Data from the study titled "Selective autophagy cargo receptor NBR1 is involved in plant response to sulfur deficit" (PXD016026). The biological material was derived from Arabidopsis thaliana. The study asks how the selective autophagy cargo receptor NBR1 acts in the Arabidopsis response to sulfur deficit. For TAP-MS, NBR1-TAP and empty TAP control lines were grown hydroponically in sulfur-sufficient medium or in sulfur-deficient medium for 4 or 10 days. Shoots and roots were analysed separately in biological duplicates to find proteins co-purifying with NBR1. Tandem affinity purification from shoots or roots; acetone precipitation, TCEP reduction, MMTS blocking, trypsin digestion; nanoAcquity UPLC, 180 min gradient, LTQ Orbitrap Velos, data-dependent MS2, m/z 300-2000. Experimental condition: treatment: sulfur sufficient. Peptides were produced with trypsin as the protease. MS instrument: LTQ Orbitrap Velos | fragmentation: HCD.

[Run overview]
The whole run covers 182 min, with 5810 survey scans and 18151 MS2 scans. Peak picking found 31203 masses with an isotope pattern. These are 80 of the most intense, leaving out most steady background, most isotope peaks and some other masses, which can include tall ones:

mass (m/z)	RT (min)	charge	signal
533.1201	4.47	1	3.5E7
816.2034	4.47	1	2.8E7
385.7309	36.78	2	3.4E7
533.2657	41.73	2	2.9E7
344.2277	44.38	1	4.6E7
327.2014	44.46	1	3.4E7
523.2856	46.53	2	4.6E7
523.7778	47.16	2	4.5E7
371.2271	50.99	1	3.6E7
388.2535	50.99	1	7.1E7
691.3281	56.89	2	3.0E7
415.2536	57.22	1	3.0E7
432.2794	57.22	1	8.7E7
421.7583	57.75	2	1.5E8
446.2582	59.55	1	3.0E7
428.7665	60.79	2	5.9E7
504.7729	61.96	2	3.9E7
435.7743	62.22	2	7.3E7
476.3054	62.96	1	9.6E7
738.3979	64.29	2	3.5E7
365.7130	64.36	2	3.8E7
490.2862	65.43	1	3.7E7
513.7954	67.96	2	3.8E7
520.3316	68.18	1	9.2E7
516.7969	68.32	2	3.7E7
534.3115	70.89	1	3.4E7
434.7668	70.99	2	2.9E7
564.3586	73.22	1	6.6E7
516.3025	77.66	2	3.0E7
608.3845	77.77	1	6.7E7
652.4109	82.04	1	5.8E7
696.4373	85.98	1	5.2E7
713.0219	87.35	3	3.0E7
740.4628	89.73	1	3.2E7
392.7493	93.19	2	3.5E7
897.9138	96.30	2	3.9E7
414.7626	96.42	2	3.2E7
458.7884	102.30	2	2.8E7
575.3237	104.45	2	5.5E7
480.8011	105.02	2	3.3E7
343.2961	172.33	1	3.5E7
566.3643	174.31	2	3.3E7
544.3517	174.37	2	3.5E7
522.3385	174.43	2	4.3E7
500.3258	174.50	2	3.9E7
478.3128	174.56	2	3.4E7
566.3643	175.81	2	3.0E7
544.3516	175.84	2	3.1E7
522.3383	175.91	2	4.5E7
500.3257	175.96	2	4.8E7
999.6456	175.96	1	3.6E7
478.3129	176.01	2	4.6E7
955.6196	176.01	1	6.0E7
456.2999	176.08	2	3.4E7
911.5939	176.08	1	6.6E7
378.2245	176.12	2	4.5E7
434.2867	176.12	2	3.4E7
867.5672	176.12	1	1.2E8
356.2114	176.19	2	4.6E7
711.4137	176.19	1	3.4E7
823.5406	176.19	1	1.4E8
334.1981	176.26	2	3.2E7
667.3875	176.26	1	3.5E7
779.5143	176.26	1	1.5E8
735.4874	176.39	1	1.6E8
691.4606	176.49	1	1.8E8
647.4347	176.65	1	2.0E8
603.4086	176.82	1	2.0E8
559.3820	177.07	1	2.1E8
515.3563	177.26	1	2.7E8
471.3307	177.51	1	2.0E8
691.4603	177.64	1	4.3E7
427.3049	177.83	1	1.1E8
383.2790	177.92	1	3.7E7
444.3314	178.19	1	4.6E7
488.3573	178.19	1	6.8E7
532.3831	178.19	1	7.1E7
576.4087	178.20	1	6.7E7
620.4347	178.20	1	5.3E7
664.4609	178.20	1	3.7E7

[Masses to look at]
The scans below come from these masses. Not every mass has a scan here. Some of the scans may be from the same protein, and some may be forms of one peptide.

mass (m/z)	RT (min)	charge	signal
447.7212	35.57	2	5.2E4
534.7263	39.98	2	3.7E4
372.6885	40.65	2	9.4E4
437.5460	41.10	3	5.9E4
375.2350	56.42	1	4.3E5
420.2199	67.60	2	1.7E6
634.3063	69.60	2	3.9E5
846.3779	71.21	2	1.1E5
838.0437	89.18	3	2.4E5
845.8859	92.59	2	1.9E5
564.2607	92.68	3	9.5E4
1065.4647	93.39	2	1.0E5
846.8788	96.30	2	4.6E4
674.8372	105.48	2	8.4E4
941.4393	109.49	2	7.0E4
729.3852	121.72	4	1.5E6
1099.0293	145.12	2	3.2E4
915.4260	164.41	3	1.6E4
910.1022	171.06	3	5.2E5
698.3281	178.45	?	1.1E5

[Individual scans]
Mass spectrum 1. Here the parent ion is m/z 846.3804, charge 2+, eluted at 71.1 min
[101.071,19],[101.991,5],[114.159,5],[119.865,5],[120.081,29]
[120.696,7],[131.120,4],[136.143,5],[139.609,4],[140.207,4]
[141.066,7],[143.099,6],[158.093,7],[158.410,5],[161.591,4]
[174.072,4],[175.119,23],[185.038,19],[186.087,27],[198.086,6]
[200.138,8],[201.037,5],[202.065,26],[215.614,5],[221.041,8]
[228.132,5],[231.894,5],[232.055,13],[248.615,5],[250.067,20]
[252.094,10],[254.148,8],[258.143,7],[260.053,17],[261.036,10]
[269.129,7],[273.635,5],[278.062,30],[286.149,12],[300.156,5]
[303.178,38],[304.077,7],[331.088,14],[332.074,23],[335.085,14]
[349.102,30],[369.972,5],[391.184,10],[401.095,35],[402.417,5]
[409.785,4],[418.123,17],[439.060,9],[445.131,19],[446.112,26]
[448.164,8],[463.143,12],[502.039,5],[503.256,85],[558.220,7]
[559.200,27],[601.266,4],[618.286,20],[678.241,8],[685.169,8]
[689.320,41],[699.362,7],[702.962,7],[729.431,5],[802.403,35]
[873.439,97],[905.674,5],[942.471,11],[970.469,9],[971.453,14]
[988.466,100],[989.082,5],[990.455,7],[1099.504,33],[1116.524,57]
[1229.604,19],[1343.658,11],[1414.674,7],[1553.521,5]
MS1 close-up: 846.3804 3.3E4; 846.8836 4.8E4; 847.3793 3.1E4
First choice: QC[Methylthio]ANLQN[Deamidated]AIADAEQR
Certainty: very strong, 99%
Interpreted peaks: 101.071 is a1 | 158.093 is y1-NH3 | 175.119 is y1 | 186.087 is int(AN) | 200.138 is int(NL-CO) | 221.041 is int(C[Methylthio]A) | 228.132 is int(NL) | 250.067 is a2 | 260.053 is b2-H2O | 261.036 is b2-NH3 | 278.062 is b2 | 286.149 is y2-NH3 | 300.156 is int(N[Deamidated]AI) | 303.178 is y2 | 331.088 is b3-H2O | 332.074 is b3-NH3 | 335.085 is int(C[Methylthio]AN) | 349.102 is b3 | 445.131 is b4-H2O | 446.112 is b4-NH3 | 448.164 is int(C[Methylthio]ANL) | 463.143 is b4 | 503.256 is y4 | 558.220 is b5-H2O | 559.200 is b5-NH3 | 601.266 is y5-NH3 | 618.286 is y5 | 689.320 is y6 | 802.403 is y7 | 873.439 is y8 | 970.469 is y9-H2O | 971.453 is y9-NH3 | 988.466 is y9 | 1099.504 is y10-NH3 | 1116.524 is y10 | 1229.604 is y11 | 1343.658 is y12 | 1414.674 is y13

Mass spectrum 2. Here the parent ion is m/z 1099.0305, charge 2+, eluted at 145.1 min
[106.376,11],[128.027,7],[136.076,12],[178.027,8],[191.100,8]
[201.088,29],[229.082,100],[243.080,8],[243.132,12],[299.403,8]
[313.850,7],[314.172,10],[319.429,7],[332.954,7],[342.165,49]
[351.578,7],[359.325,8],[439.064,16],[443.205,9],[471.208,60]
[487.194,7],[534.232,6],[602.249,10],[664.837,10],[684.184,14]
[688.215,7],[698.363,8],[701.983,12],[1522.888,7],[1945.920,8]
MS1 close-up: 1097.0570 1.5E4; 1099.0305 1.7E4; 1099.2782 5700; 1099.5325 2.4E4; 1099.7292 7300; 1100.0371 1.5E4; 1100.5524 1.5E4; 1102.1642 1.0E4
First choice: [Delta:H(2)C(2)]-SDLEMQYETLQEELMALK
Certainty: weak, 40%
Interpreted peaks: 136.076 is imm. Y | 201.088 is a2 | 229.082 is b2 | 243.132 is int(LE) | 314.172 is a3 | 342.165 is b3 | 471.208 is b4 | 602.249 is b5

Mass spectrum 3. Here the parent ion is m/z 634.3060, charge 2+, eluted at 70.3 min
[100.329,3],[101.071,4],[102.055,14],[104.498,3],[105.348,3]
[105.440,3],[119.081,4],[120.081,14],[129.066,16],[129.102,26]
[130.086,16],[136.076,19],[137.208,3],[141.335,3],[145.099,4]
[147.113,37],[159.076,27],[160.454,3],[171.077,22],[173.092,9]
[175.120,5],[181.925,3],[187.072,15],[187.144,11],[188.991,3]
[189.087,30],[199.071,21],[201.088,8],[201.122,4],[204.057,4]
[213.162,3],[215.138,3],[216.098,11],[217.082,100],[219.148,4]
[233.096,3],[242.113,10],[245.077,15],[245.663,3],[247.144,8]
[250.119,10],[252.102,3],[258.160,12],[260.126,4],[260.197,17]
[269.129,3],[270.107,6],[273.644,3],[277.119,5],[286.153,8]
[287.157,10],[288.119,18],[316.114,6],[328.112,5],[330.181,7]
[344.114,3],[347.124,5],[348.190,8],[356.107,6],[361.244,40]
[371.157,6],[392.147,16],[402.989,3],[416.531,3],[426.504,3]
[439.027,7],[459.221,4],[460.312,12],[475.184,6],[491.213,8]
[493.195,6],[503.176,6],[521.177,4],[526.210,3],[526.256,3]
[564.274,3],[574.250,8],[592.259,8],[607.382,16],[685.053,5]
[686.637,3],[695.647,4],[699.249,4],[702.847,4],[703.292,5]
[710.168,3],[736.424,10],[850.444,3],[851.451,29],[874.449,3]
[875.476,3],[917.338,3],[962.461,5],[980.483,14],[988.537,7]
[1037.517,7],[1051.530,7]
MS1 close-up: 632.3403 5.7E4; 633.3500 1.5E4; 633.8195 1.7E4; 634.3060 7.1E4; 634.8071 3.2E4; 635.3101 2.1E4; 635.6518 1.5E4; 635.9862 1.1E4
First choice: TN[Deamidated]AEN[Deamidated]EFVTIK
Certainty: very strong, 99%
Interpreted peaks: 102.055 is imm. E | 120.081 is imm. F | 129.102 is y1-H2O | 130.086 is y1-NH3 | 147.113 is y1 | 159.076 is int(N[Deamidated]A-CO) | 173.092 is int(AE-CO) | 187.072 is int(N[Deamidated]A) | 187.144 is int(TI-CO) | 189.087 is a2 | 199.071 is b2-H2O | 201.088 is int(AE) | 201.122 is int(VT) | 215.138 is int(TI) | 217.082 is b2 | 219.148 is int(FV-CO) | 245.077 is int(EN[Deamidated]) | 247.144 is int(FV) | 260.126 is a3 | 260.197 is y2 | 270.107 is b3-H2O | 277.119 is int(EF) | 288.119 is b3 | 316.114 is int(N[Deamidated]AE) | 330.181 is int(FVT-H2O) | 348.190 is int(FVT) | 361.244 is y3 | 392.147 is int(N[Deamidated]EF) | 460.312 is y4 | 491.213 is int(N[Deamidated]EFV) | 607.382 is y5 | 736.424 is y6 | 851.451 is y7 | 1051.530 is y9

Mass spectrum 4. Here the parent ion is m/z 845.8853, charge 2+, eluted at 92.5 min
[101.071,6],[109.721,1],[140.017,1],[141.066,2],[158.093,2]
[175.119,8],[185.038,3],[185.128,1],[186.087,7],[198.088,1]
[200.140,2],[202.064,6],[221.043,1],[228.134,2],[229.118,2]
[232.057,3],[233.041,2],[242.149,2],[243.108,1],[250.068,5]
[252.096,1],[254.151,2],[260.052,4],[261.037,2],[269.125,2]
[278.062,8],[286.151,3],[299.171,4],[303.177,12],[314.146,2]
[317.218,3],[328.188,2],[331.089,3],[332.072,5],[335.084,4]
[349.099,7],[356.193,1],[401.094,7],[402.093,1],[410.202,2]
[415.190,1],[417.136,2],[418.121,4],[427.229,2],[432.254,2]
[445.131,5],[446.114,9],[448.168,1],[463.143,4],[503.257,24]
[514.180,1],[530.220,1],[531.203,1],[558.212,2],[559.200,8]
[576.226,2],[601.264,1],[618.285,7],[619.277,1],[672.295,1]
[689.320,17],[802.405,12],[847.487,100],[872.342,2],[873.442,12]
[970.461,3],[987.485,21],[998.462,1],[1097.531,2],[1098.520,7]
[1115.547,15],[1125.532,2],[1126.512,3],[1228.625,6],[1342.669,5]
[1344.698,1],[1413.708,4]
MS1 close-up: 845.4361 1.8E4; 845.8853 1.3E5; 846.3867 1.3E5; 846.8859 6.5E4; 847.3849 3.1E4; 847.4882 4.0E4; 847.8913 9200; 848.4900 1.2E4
Relative to scan 1, the neutral mass is about 0.99 Da lighter. The peaks in common include scan 1's b4, y1, y2, y4, y5, y6, y7 and y8. Moved by the same mass: scan 1's y9 to 987.485, y10 to 1115.547, y11 to 1228.625, y12 to 1342.669, y13 to 1413.708.
First choice: QC[Methylthio]ANLQNAIADAEQR
Certainty: very strong, 99%
Interpreted peaks: 101.071 is a1 | 158.093 is y1-NH3 | 175.119 is y1 | 185.128 is int(AI) | 186.087 is int(AN) | 200.140 is int(NL-CO) | 221.043 is int(C[Methylthio]A) | 228.134 is int(NL) | 242.149 is int(LQ) | 243.108 is int(QN) | 250.068 is a2 | 260.052 is b2-H2O | 261.037 is b2-NH3 | 278.062 is b2 | 286.151 is y2-NH3 | 299.171 is int(ANL) | 303.177 is y2 | 314.146 is int(QNA) | 331.089 is b3-H2O | 332.072 is b3-NH3 | 335.084 is int(C[Methylthio]AN) | 349.099 is b3 | 356.193 is int(NLQ) | 415.190 is y3-NH3 | 427.229 is int(ANLQ) | 445.131 is b4-H2O | 446.114 is b4-NH3 | 448.168 is int(C[Methylthio]ANL) | 463.143 is b4 | 503.257 is y4 | 558.212 is b5-H2O | 559.200 is b5-NH3 | 576.226 is b5 | 618.285 is y5 | 672.295 is y6-NH3 | 689.320 is y6 | 802.405 is y7 | 872.342 is b8-NH3 | 873.442 is y8 | 970.461 is y9-NH3 | 987.485 is y9 | 1097.531 is y10-H2O | 1098.520 is y10-NH3 | 1115.547 is y10 | 1228.625 is y11 | 1342.669 is y12 | 1413.708 is y13

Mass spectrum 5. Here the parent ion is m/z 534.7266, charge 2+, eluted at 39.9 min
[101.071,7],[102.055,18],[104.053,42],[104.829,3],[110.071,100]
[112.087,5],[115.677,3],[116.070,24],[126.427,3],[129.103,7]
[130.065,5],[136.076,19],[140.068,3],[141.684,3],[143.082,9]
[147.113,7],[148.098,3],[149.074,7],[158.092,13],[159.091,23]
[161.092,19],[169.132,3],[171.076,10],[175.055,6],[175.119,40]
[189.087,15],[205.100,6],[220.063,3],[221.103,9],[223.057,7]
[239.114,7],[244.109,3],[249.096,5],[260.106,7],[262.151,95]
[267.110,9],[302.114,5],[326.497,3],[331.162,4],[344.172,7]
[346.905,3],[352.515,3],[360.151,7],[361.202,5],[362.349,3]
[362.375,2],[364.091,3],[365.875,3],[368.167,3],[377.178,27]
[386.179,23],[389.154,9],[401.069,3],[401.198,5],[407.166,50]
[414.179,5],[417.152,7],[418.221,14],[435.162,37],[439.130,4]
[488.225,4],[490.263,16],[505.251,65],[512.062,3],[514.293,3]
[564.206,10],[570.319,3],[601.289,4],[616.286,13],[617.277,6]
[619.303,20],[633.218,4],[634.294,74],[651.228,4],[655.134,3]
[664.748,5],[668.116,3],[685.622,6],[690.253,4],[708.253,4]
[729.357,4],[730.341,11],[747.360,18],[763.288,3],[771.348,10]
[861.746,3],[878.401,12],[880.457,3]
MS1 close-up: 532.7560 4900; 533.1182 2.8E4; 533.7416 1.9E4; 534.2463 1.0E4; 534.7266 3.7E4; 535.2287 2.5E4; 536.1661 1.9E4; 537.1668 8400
First choice: [Gln->pyro-Glu]-QGEHESGWR
Certainty: very strong, 99%
Interpreted peaks: 101.071 is imm. Q | 102.055 is imm. E | 110.071 is imm. H | 112.087 is imm. R-NH3 | 158.092 is y1-NH3 | 159.091 is imm. W | 175.119 is y1 | 239.114 is int(EH-CO) | 244.109 is int(GW) | 249.096 is int(EH-H2O) | 267.110 is int(EH) | 344.172 is y2-NH3 | 361.202 is y2 | 377.178 is y6-H2O²⁺ | 386.179 is y6²⁺ | 401.198 is y3-NH3 | 407.166 is a4 | 417.152 is b4-H2O | 418.221 is y3 | 435.162 is b4 | 488.225 is y4-NH3 | 505.251 is y4 | 564.206 is b5 | 616.286 is y5-H2O | 617.277 is y5-NH3 | 633.218 is b6-H2O | 634.294 is y5 | 651.228 is b6 | 690.253 is b7-H2O | 708.253 is b7 | 771.348 is y6

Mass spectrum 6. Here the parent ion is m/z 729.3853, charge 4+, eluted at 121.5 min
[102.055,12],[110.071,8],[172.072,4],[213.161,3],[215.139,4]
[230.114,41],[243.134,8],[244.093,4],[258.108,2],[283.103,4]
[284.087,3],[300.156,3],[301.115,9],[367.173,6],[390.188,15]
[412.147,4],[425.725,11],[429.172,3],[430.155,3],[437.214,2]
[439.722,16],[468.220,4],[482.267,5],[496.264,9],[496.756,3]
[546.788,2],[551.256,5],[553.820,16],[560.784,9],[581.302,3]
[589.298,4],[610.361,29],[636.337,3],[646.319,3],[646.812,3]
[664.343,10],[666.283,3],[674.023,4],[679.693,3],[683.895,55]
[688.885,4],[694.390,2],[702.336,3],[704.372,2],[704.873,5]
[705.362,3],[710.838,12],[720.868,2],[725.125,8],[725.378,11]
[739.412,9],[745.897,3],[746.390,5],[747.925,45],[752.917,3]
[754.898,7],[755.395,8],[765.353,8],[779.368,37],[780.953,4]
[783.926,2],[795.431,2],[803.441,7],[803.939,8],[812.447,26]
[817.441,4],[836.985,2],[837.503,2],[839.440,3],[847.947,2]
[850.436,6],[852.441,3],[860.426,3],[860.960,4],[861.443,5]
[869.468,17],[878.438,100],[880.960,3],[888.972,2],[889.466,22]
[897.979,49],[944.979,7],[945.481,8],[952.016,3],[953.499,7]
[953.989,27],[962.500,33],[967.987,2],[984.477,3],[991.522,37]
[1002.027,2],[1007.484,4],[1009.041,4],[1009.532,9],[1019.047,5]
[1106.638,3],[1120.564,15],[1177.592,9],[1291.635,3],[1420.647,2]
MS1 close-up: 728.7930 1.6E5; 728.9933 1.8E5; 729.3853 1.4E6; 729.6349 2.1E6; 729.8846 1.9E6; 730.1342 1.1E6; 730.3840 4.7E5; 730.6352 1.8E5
First choice: unidentified

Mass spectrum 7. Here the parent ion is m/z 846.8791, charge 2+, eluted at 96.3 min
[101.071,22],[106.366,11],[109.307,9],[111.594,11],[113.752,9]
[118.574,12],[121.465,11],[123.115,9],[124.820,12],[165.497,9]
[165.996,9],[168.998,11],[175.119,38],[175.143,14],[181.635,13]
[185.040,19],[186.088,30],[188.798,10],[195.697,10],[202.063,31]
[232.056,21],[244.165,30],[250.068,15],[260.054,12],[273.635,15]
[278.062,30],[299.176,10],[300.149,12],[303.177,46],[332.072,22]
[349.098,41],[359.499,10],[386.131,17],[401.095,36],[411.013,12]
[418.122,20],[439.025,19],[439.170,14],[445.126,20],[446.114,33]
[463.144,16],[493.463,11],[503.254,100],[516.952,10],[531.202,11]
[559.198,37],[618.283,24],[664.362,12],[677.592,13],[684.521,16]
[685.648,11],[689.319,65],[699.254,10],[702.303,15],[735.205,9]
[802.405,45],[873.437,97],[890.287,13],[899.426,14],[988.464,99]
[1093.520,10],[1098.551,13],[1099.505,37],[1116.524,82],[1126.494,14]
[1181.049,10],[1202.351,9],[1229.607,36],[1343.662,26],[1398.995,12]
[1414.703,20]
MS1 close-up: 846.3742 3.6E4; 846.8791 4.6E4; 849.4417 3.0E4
First choice: QC[Methylthio]ANLQN[Deamidated]AIADAEQR picked at isotope +1
Certainty: strong, 90%
Interpreted peaks: 101.071 is a1 | 175.119 is y1 | 186.088 is int(AN) | 250.068 is a2 | 260.054 is b2-H2O | 278.062 is b2 | 303.177 is y2 | 332.072 is b3-NH3 | 349.098 is b3 | 445.126 is b4-H2O | 446.114 is b4-NH3 | 463.144 is b4 | 503.254 is y4 | 559.198 is b5-NH3 | 618.283 is y5 | 689.319 is y6 | 802.405 is y7 | 873.437 is y8 | 988.464 is y9 | 1099.505 is y10-NH3 | 1116.524 is y10 | 1229.607 is y11 | 1343.662 is y12 | 1414.703 is y13

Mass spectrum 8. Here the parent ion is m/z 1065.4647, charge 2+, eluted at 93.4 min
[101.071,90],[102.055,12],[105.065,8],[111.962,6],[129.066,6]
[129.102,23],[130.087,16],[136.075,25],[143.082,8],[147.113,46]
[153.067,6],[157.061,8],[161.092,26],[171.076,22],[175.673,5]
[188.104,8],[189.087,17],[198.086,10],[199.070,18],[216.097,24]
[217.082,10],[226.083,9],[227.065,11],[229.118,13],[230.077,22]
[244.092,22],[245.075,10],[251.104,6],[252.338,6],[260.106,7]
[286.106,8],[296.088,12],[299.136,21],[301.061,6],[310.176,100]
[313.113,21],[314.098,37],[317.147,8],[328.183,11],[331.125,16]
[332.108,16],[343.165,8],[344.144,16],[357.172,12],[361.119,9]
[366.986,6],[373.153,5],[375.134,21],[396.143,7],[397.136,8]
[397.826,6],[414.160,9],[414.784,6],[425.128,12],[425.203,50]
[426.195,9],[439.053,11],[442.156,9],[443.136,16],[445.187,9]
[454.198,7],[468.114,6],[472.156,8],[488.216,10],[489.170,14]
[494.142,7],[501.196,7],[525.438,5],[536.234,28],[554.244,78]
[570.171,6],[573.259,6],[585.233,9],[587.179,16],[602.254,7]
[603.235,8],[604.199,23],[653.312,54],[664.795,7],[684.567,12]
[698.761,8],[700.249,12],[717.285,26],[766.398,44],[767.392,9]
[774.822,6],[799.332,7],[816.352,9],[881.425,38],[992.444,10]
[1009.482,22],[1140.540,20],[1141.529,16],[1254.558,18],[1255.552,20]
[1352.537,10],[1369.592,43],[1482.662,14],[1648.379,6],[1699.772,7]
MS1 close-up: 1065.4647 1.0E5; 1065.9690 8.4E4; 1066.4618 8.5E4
First choice: TSQN[Deamidated]SELNN[Deamidated]MQDLVEDYK
Certainty: weak, 55%
Could also be: TSQN[Deamidated]SELN[Deamidated]NMQDLVEDYK (very weak, 35%); TSQNSELNN[Deamidated]MQDLVEDYK picked at isotope +1 (very weak, 5%)
Interpreted peaks (top candidate): 101.071 is imm. Q | 102.055 is imm. E | 129.102 is y1-H2O | 130.087 is y1-NH3 | 136.075 is imm. Y | 147.113 is y1 | 161.092 is a2 | 171.076 is b2-H2O | 188.104 is int(SQ-CO) | 189.087 is b2 | 198.086 is int(SQ-H2O) | 199.070 is int(SE-H2O) | 216.097 is int(SQ) | 217.082 is int(SE) | 227.065 is int(ED-H2O) | 229.118 is int(DL) | 230.077 is int(NN[Deamidated]) | 244.092 is int(QN[Deamidated]) | 245.075 is int(ED) | 260.106 is int(MQ) | 299.136 is b3-H2O | 310.176 is y2 | 313.113 is int(SQN[Deamidated]-H2O) | 314.098 is int(N[Deamidated]SE-H2O) | 317.147 is b3 | 331.125 is int(SQN[Deamidated]) | 332.108 is int(N[Deamidated]SE) | 344.144 is int(VED) | 361.119 is int(NN[Deamidated]M) | 375.134 is int(N[Deamidated]MQ) | 414.160 is b4-H2O | 425.203 is y3 | 488.216 is int(MQDL) | 501.196 is b5-H2O | 536.234 is y4-H2O | 554.244 is y4 | 653.312 is y5 | 766.398 is y6 | 881.425 is y7 | 992.444 is y8-NH3 | 1009.482 is y8 | 1255.552 is y10 | 1369.592 is y11 | 1482.662 is y12

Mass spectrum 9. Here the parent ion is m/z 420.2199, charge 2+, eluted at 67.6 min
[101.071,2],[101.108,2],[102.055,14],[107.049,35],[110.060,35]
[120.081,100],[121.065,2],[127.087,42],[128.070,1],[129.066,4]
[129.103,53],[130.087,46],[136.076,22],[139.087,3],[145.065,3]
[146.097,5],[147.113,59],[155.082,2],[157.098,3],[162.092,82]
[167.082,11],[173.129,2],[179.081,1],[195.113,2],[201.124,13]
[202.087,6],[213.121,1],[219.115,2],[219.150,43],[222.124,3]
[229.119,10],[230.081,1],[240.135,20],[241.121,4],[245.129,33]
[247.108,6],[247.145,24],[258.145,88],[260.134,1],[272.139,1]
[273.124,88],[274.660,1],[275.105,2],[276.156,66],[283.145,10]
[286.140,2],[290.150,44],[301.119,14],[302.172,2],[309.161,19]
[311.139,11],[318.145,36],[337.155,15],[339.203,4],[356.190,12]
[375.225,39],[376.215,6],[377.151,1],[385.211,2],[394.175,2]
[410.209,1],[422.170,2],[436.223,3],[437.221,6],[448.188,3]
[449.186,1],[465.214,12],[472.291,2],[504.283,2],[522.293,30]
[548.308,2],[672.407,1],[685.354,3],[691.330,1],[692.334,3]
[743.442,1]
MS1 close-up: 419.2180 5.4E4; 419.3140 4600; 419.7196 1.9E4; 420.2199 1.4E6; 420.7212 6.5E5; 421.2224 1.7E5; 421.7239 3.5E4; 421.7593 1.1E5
First choice: PYGFVEK
Certainty: moderate, 75%
Could also be: PGYFVEK (very weak, 10%)
The peaks leave doubt about the order of one residue pair.
Interpreted peaks (top candidate): 101.108 is imm. K | 102.055 is imm. E | 120.081 is imm. F | 129.103 is y1-H2O | 130.087 is y1-NH3 | 136.076 is imm. Y | 147.113 is y1 | 201.124 is int(VE-CO) | 219.150 is int(FV-CO) | 229.119 is int(VE) | 247.145 is int(FV) | 258.145 is y2-H2O | 276.156 is y2 | 290.150 is a3 | 318.145 is b3 | 375.225 is y3 | 437.221 is a4 | 465.214 is b4 | 504.283 is y4-H2O | 522.293 is y4

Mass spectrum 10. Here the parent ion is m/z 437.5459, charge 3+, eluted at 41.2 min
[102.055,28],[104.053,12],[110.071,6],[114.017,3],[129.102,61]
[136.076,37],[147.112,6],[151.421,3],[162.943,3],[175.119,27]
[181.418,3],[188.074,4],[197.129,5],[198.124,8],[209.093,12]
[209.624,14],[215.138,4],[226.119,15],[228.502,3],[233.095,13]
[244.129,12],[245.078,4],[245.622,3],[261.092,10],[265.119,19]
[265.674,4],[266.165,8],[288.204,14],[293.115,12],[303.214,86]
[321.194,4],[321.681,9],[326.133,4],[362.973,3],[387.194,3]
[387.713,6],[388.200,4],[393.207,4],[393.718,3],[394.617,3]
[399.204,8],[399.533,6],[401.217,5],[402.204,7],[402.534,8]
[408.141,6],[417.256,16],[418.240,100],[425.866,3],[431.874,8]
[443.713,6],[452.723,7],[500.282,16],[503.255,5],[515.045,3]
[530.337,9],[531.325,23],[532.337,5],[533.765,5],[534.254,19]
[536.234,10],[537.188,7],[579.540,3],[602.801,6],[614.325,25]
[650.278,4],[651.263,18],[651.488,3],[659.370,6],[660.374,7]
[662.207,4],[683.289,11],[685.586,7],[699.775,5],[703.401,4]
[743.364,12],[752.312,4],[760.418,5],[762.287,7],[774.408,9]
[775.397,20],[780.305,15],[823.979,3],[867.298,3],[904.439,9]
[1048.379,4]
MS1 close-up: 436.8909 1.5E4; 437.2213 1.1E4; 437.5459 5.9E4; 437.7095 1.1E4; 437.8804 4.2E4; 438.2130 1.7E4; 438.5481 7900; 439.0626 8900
First choice: N[Deamidated]KYEDEIN[Deamidated]KR
Certainty: very strong, 99%
Interpreted peaks: 102.055 is imm. E | 136.076 is imm. Y | 175.119 is y1 | 209.624 is y3²⁺ | 226.119 is b2-H2O | 244.129 is b2 | 245.078 is int(ED) | 265.119 is int(YE-CO) | 266.165 is y4²⁺ | 293.115 is int(YE) | 303.214 is y2 | 321.681 is y5-H2O²⁺ | 326.133 is b5²⁺ | 388.200 is y6²⁺ | 399.204 is y9³⁺ | 401.217 is y3-NH3 | 408.141 is int(YED) | 418.240 is y3 | 431.874 is precursor-NH3³⁺ | 443.713 is y7-H2O²⁺ | 452.723 is y7²⁺ | 531.325 is y4 | 534.254 is y8²⁺ | 536.234 is b4 | 651.263 is b5 | 660.374 is y5 | 752.312 is a6 | 762.287 is b6-H2O | 775.397 is y6 | 780.305 is b6 | 904.439 is y7

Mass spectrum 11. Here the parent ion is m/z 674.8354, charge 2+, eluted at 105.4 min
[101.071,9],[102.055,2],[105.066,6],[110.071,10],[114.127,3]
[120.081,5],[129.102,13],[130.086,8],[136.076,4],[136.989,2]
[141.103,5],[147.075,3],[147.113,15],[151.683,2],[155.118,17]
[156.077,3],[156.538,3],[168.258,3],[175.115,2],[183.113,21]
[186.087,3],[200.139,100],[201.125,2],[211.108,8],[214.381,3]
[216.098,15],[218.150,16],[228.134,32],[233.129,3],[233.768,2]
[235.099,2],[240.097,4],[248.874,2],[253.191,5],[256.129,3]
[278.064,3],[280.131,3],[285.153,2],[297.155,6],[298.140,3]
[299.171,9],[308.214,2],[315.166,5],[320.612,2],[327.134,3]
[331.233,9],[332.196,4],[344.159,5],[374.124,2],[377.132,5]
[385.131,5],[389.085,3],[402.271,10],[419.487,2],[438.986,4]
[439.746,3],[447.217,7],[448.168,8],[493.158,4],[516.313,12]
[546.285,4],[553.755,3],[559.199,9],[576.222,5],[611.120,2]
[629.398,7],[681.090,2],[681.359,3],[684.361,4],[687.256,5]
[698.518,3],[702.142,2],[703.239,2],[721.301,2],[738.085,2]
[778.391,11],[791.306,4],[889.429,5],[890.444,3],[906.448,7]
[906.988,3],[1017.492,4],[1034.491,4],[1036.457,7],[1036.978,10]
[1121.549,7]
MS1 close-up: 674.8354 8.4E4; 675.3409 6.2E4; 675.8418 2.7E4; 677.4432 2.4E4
First choice: NLSQQC[Methylthio]LNALAK
Certainty: very strong, 99%
Interpreted peaks: 101.071 is imm. Q | 129.102 is y1-H2O | 130.086 is y1-NH3 | 147.113 is y1 | 186.087 is int(NA) | 200.139 is a2 | 201.125 is y2-NH3 | 211.108 is b2-NH3 | 216.098 is int(SQ) | 218.150 is y2 | 228.134 is b2 | 278.064 is int(QC[Methylthio]) | 297.155 is b3-H2O | 298.140 is b3-NH3 | 299.171 is int(LNA) | 315.166 is b3 | 331.233 is y3 | 344.159 is int(SQQ) | 377.132 is int(C[Methylthio]LN) | 402.271 is y4 | 448.168 is int(C[Methylthio]LNA) | 516.313 is y5 | 629.398 is y6 | 778.391 is y7 | 889.429 is y8-NH3 | 906.448 is y8 | 1017.492 is y9-NH3 | 1121.549 is y10

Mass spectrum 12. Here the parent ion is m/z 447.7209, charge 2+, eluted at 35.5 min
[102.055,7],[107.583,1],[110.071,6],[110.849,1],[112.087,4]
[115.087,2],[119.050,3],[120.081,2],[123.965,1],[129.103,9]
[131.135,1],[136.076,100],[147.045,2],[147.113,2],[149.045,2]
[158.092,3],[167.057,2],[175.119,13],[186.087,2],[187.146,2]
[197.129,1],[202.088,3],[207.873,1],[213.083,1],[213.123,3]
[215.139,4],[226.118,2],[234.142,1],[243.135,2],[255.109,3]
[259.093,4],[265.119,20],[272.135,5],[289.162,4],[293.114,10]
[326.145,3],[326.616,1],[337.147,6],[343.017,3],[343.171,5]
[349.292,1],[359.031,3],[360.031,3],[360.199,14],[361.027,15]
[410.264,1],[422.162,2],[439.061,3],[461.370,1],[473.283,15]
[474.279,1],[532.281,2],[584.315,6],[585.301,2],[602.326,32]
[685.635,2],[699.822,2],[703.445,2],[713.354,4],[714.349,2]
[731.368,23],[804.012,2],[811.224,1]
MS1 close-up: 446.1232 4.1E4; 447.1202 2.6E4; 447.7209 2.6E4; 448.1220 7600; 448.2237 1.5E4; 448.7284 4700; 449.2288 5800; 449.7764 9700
First choice: YQ[Deamidated]ELANR
Certainty: very strong, 99%
Interpreted peaks: 102.055 is imm. E | 112.087 is imm. R-NH3 | 136.076 is imm. Y | 158.092 is y1-NH3 | 175.119 is y1 | 186.087 is int(AN) | 215.139 is int(EL-CO) | 243.135 is int(EL) | 259.093 is int(Q[Deamidated]E) | 265.119 is a2 | 272.135 is y2-NH3 | 289.162 is y2 | 293.114 is b2 | 343.171 is y3-NH3 | 360.199 is y3 | 473.283 is y4 | 584.315 is y5-H2O | 585.301 is y5-NH3 | 602.326 is y5 | 713.354 is y6-H2O | 714.349 is y6-NH3 | 731.368 is y6

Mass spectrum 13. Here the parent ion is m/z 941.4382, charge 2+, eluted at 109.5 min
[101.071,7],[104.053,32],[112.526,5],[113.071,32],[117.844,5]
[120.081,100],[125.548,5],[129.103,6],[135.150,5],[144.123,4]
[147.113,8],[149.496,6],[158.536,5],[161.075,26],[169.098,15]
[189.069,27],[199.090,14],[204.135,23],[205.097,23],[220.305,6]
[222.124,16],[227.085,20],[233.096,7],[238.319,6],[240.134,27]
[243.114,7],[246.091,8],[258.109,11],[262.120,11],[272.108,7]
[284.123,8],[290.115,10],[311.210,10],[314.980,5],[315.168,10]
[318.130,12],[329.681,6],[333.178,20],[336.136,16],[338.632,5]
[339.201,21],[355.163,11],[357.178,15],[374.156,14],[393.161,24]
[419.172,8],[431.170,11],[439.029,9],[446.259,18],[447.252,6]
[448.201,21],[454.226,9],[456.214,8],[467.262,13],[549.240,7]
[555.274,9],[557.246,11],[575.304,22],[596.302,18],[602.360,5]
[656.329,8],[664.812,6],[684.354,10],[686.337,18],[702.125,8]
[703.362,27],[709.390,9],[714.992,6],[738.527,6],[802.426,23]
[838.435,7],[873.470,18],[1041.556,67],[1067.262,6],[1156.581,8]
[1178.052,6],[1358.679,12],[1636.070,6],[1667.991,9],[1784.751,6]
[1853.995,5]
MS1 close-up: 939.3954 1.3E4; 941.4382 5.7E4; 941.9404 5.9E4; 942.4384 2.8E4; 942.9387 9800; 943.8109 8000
First choice: GMFGMTTDPAAVQELEGK
Certainty: very strong, 99%
Interpreted peaks: 101.071 is imm. Q | 104.053 is imm. M | 120.081 is imm. F | 129.103 is y1-H2O | 147.113 is y1 | 161.075 is a2 | 169.098 is int(PA) | 189.069 is b2 | 204.135 is y2 | 205.097 is int(FG) | 233.096 is int(MT) | 240.134 is int(PAA) | 258.109 is int(QE) | 272.108 is int(GMT-H2O) | 284.123 is int(DPA) | 290.115 is int(GMT) | 315.168 is y3-H2O | 318.130 is b3-H2O | 333.178 is y3 | 336.136 is b3 | 339.201 is int(PAAV) | 355.163 is int(DPAA) | 357.178 is int(VQE) | 393.161 is b4 | 446.259 is y4 | 467.262 is int(PAAVQ) | 575.304 is y5 | 596.302 is int(PAAVQE) | 686.337 is y6-NH3 | 703.362 is y6 | 802.426 is y7 | 873.470 is y8 | 1041.556 is y10 | 1156.581 is y11 | 1358.679 is y13

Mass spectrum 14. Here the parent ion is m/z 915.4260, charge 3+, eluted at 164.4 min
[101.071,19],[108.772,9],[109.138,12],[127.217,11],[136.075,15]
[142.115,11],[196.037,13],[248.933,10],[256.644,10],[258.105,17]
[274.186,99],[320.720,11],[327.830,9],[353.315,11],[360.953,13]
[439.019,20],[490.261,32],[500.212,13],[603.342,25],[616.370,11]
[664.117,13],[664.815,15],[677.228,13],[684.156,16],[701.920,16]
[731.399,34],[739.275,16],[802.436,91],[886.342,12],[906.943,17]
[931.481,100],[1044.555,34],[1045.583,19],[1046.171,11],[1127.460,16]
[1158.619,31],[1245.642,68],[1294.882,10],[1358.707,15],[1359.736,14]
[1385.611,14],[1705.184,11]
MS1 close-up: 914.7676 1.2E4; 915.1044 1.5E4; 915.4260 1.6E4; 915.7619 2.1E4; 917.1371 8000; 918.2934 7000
First choice: YC[Methylthio]GQLQM[Oxidation]IQEQ[Deamidated]ISNLEAQITDVR picked at isotope +1
Certainty: weak, 60%
Could also be: YC[Methylthio]GQLQM[Oxidation]IQ[Deamidated]EQISNLEAQITDVR picked at isotope +1 (very weak, 15%)
Interpreted peaks (top candidate): 101.071 is imm. Q | 136.075 is imm. Y | 258.105 is int(QE) | 274.186 is y2 | 490.261 is y4 | 603.342 is y5 | 731.399 is y6 | 739.275 is b6 | 802.436 is y7 | 931.481 is y8 | 1044.555 is y9 | 1127.460 is b9 | 1158.619 is y10 | 1245.642 is y11 | 1358.707 is y12

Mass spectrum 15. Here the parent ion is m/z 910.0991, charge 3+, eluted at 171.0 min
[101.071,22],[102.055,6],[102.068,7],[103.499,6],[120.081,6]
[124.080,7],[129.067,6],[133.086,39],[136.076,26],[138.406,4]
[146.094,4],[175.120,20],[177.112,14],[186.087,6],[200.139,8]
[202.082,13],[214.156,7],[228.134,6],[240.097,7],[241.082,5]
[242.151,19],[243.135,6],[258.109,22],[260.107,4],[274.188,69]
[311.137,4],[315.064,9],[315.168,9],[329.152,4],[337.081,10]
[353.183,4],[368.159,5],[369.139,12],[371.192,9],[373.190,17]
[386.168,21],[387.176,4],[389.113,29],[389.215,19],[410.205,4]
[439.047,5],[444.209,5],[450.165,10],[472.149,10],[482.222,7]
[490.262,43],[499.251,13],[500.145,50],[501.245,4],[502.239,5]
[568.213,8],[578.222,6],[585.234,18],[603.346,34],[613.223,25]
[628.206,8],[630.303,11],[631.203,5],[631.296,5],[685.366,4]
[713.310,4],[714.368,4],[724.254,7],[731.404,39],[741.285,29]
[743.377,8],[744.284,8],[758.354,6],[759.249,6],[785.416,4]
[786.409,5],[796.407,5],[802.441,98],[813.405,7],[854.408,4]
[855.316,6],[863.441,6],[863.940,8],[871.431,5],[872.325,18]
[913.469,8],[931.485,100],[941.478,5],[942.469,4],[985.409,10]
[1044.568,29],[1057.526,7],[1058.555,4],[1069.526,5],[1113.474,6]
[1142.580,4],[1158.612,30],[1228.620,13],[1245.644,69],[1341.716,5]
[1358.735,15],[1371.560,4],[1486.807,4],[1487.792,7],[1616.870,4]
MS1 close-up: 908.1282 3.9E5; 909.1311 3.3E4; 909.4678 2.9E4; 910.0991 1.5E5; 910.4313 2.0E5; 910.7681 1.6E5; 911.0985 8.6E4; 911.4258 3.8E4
First choice: YC[Trioxidation]GQLQMIQEQISNLEAQITDVR
Certainty: strong, 90%
Interpreted peaks: 101.071 is imm. Q | 102.055 is imm. E | 136.076 is imm. Y | 175.120 is y1 | 186.087 is int(GQ) | 200.139 is int(NL-CO) | 202.082 is int(SN) | 214.156 is int(QL-CO) | 228.134 is int(NL) | 240.097 is int(QE-H2O) | 242.151 is int(QL) | 243.135 is int(LE) | 258.109 is int(QE) | 260.107 is int(QM) | 274.188 is y2 | 315.064 is b2 | 315.168 is int(ISN) | 337.081 is int(C[Trioxidation]GQ) | 353.183 is int(IQE-H2O) | 368.159 is int(QEQ-H2O) | 371.192 is int(IQE) | 373.190 is int(LQM) | 386.168 is int(QEQ) | 389.215 is y3 | 444.209 is int(SNLE) | 450.165 is int(C[Trioxidation]GQL) | 472.149 is a4 | 490.262 is y4 | 499.251 is int(IQEQ) | 500.145 is b4 | 501.245 is int(QLQM) | 585.234 is a5 | 603.346 is y5 | 613.223 is b5 | 714.368 is y6-NH3 | 724.254 is b6-NH3 | 731.404 is y6 | 741.285 is b6 | 785.416 is y7-NH3 | 786.409 is y20³⁺ | 802.441 is y7 | 863.441 is y15-H2O²⁺ | 863.940 is y15-NH3²⁺ | 872.325 is b7 | 913.469 is y8-H2O | 931.485 is y8 | 985.409 is b8 | 1044.568 is y9 | 1058.555 is y18²⁺ | 1113.474 is b9 | 1158.612 is y10 | 1228.620 is y11-NH3 | 1245.644 is y11 | 1341.716 is y12-NH3 | 1358.735 is y12 | 1486.807 is y13

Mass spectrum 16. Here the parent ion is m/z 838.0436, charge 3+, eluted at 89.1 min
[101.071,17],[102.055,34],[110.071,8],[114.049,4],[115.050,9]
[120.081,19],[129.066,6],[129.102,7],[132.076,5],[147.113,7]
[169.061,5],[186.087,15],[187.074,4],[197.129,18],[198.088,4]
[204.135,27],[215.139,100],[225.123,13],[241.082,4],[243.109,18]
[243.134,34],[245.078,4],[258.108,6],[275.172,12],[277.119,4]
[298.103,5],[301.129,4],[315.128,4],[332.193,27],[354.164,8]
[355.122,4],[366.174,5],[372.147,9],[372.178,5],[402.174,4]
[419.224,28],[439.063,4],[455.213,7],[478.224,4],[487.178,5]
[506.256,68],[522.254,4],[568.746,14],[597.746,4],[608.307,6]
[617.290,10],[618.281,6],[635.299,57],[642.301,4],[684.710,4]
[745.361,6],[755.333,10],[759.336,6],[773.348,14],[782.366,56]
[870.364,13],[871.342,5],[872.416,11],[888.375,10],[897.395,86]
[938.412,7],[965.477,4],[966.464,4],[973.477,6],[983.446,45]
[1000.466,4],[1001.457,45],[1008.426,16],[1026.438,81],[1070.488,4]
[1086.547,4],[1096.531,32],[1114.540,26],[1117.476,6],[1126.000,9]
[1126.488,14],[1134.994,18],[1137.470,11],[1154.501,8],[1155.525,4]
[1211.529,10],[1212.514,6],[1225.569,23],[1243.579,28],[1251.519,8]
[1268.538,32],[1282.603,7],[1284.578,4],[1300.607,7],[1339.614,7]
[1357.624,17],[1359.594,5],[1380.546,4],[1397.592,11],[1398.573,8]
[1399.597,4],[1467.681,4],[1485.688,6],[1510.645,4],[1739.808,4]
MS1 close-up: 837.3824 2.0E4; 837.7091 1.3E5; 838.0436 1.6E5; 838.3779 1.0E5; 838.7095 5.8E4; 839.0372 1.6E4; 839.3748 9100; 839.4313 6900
First choice: EIETYHN[Deamidated]LLEGGQEDFESSGAGK picked at isotope +1
Certainty: strong, 90%
Interpreted peaks: 101.071 is imm. Q | 102.055 is a1 | 110.071 is imm. H | 115.050 is int(GG) | 120.081 is imm. F | 129.066 is int(GA) | 129.102 is y1-H2O | 147.113 is y1 | 186.087 is int(GQ) | 204.135 is y2 | 215.139 is a2 | 225.123 is b2-H2O | 243.109 is int(GGQ) | 243.134 is b2 | 245.078 is int(ED) | 258.108 is int(QE) | 275.172 is y3 | 277.119 is int(FE) | 301.129 is int(YH) | 315.128 is int(GQE) | 332.193 is y4 | 354.164 is b3-H2O | 372.178 is b3 | 402.174 is int(TYH) | 419.224 is y5 | 455.213 is b4-H2O | 506.256 is y6 | 568.746 is y11-H2O²⁺ | 597.746 is y12-NH3²⁺ | 617.290 is y7-H2O | 618.281 is b5-H2O | 635.299 is y7 | 642.301 is b11-NH3²⁺ | 755.333 is b6-H2O | 773.348 is b6 | 782.366 is y8 | 870.364 is b7-H2O | 871.342 is b7-NH3 | 888.375 is b7 | 897.395 is y9 | 938.412 is y18²⁺ | 983.446 is b8-H2O | 1001.457 is b8 | 1008.426 is y10-H2O | 1026.438 is y10 | 1070.488 is y20²⁺ | 1086.547 is a9 | 1096.531 is b9-H2O | 1114.540 is b9 | 1126.000 is y21-H2O²⁺ | 1126.488 is y21-NH3²⁺ | 1134.994 is y21²⁺ | 1137.470 is y11-NH3 | 1154.501 is y11 | 1211.529 is y12 | 1225.569 is b10-H2O | 1243.579 is b10 | 1251.519 is y13-NH3 | 1268.538 is y13 | 1282.603 is b11-H2O | 1300.607 is b11 | 1339.614 is b12-H2O | 1357.624 is b12 | 1380.546 is y14-NH3 | 1397.592 is y14 | 1467.681 is b13-H2O | 1485.688 is b13

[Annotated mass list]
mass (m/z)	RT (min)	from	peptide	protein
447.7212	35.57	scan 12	YQ[Deamidated]ELANR	DHS1
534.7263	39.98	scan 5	[Gln->pyro-Glu]-QGEHESGWR	CYS6
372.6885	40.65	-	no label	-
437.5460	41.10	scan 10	N[Deamidated]KYEDEIN[Deamidated]KR	-
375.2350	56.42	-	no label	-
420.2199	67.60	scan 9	PYGFVEK (uncertain)	At1g43190, if the peptide is right
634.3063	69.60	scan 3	TN[Deamidated]AEN[Deamidated]EFVTIK	-
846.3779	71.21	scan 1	QC[Methylthio]ANLQN[Deamidated]AIADAEQR	-
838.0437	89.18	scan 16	EIETYHN[Deamidated]LLEGGQEDFESSGAGK picked at isotope +1	-
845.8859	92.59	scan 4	QC[Methylthio]ANLQNAIADAEQR	-
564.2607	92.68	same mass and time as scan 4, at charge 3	QC[Methylthio]ANLQNAIADAEQR	-
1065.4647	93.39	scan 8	TSQN[Deamidated]SELNN[Deamidated]MQDLVEDYK (modification uncertain)	-
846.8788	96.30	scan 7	QC[Methylthio]ANLQN[Deamidated]AIADAEQR picked at isotope +1	-
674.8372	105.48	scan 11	NLSQQC[Methylthio]LNALAK	TKL-1 (or a close relative)
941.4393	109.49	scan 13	GMFGMTTDPAAVQELEGK	GSTF8
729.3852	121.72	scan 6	no label	-
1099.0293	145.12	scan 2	[Delta:H(2)C(2)]-SDLEMQYETLQEELMALK (only a guess)	-
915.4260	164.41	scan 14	YC[Methylthio]GQLQM[Oxidation]IQEQ[Deamidated]ISNLEAQITDVR picked at isotope +1 (uncertain)	-
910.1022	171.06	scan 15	YC[Trioxidation]GQLQMIQEQISNLEAQITDVR	-
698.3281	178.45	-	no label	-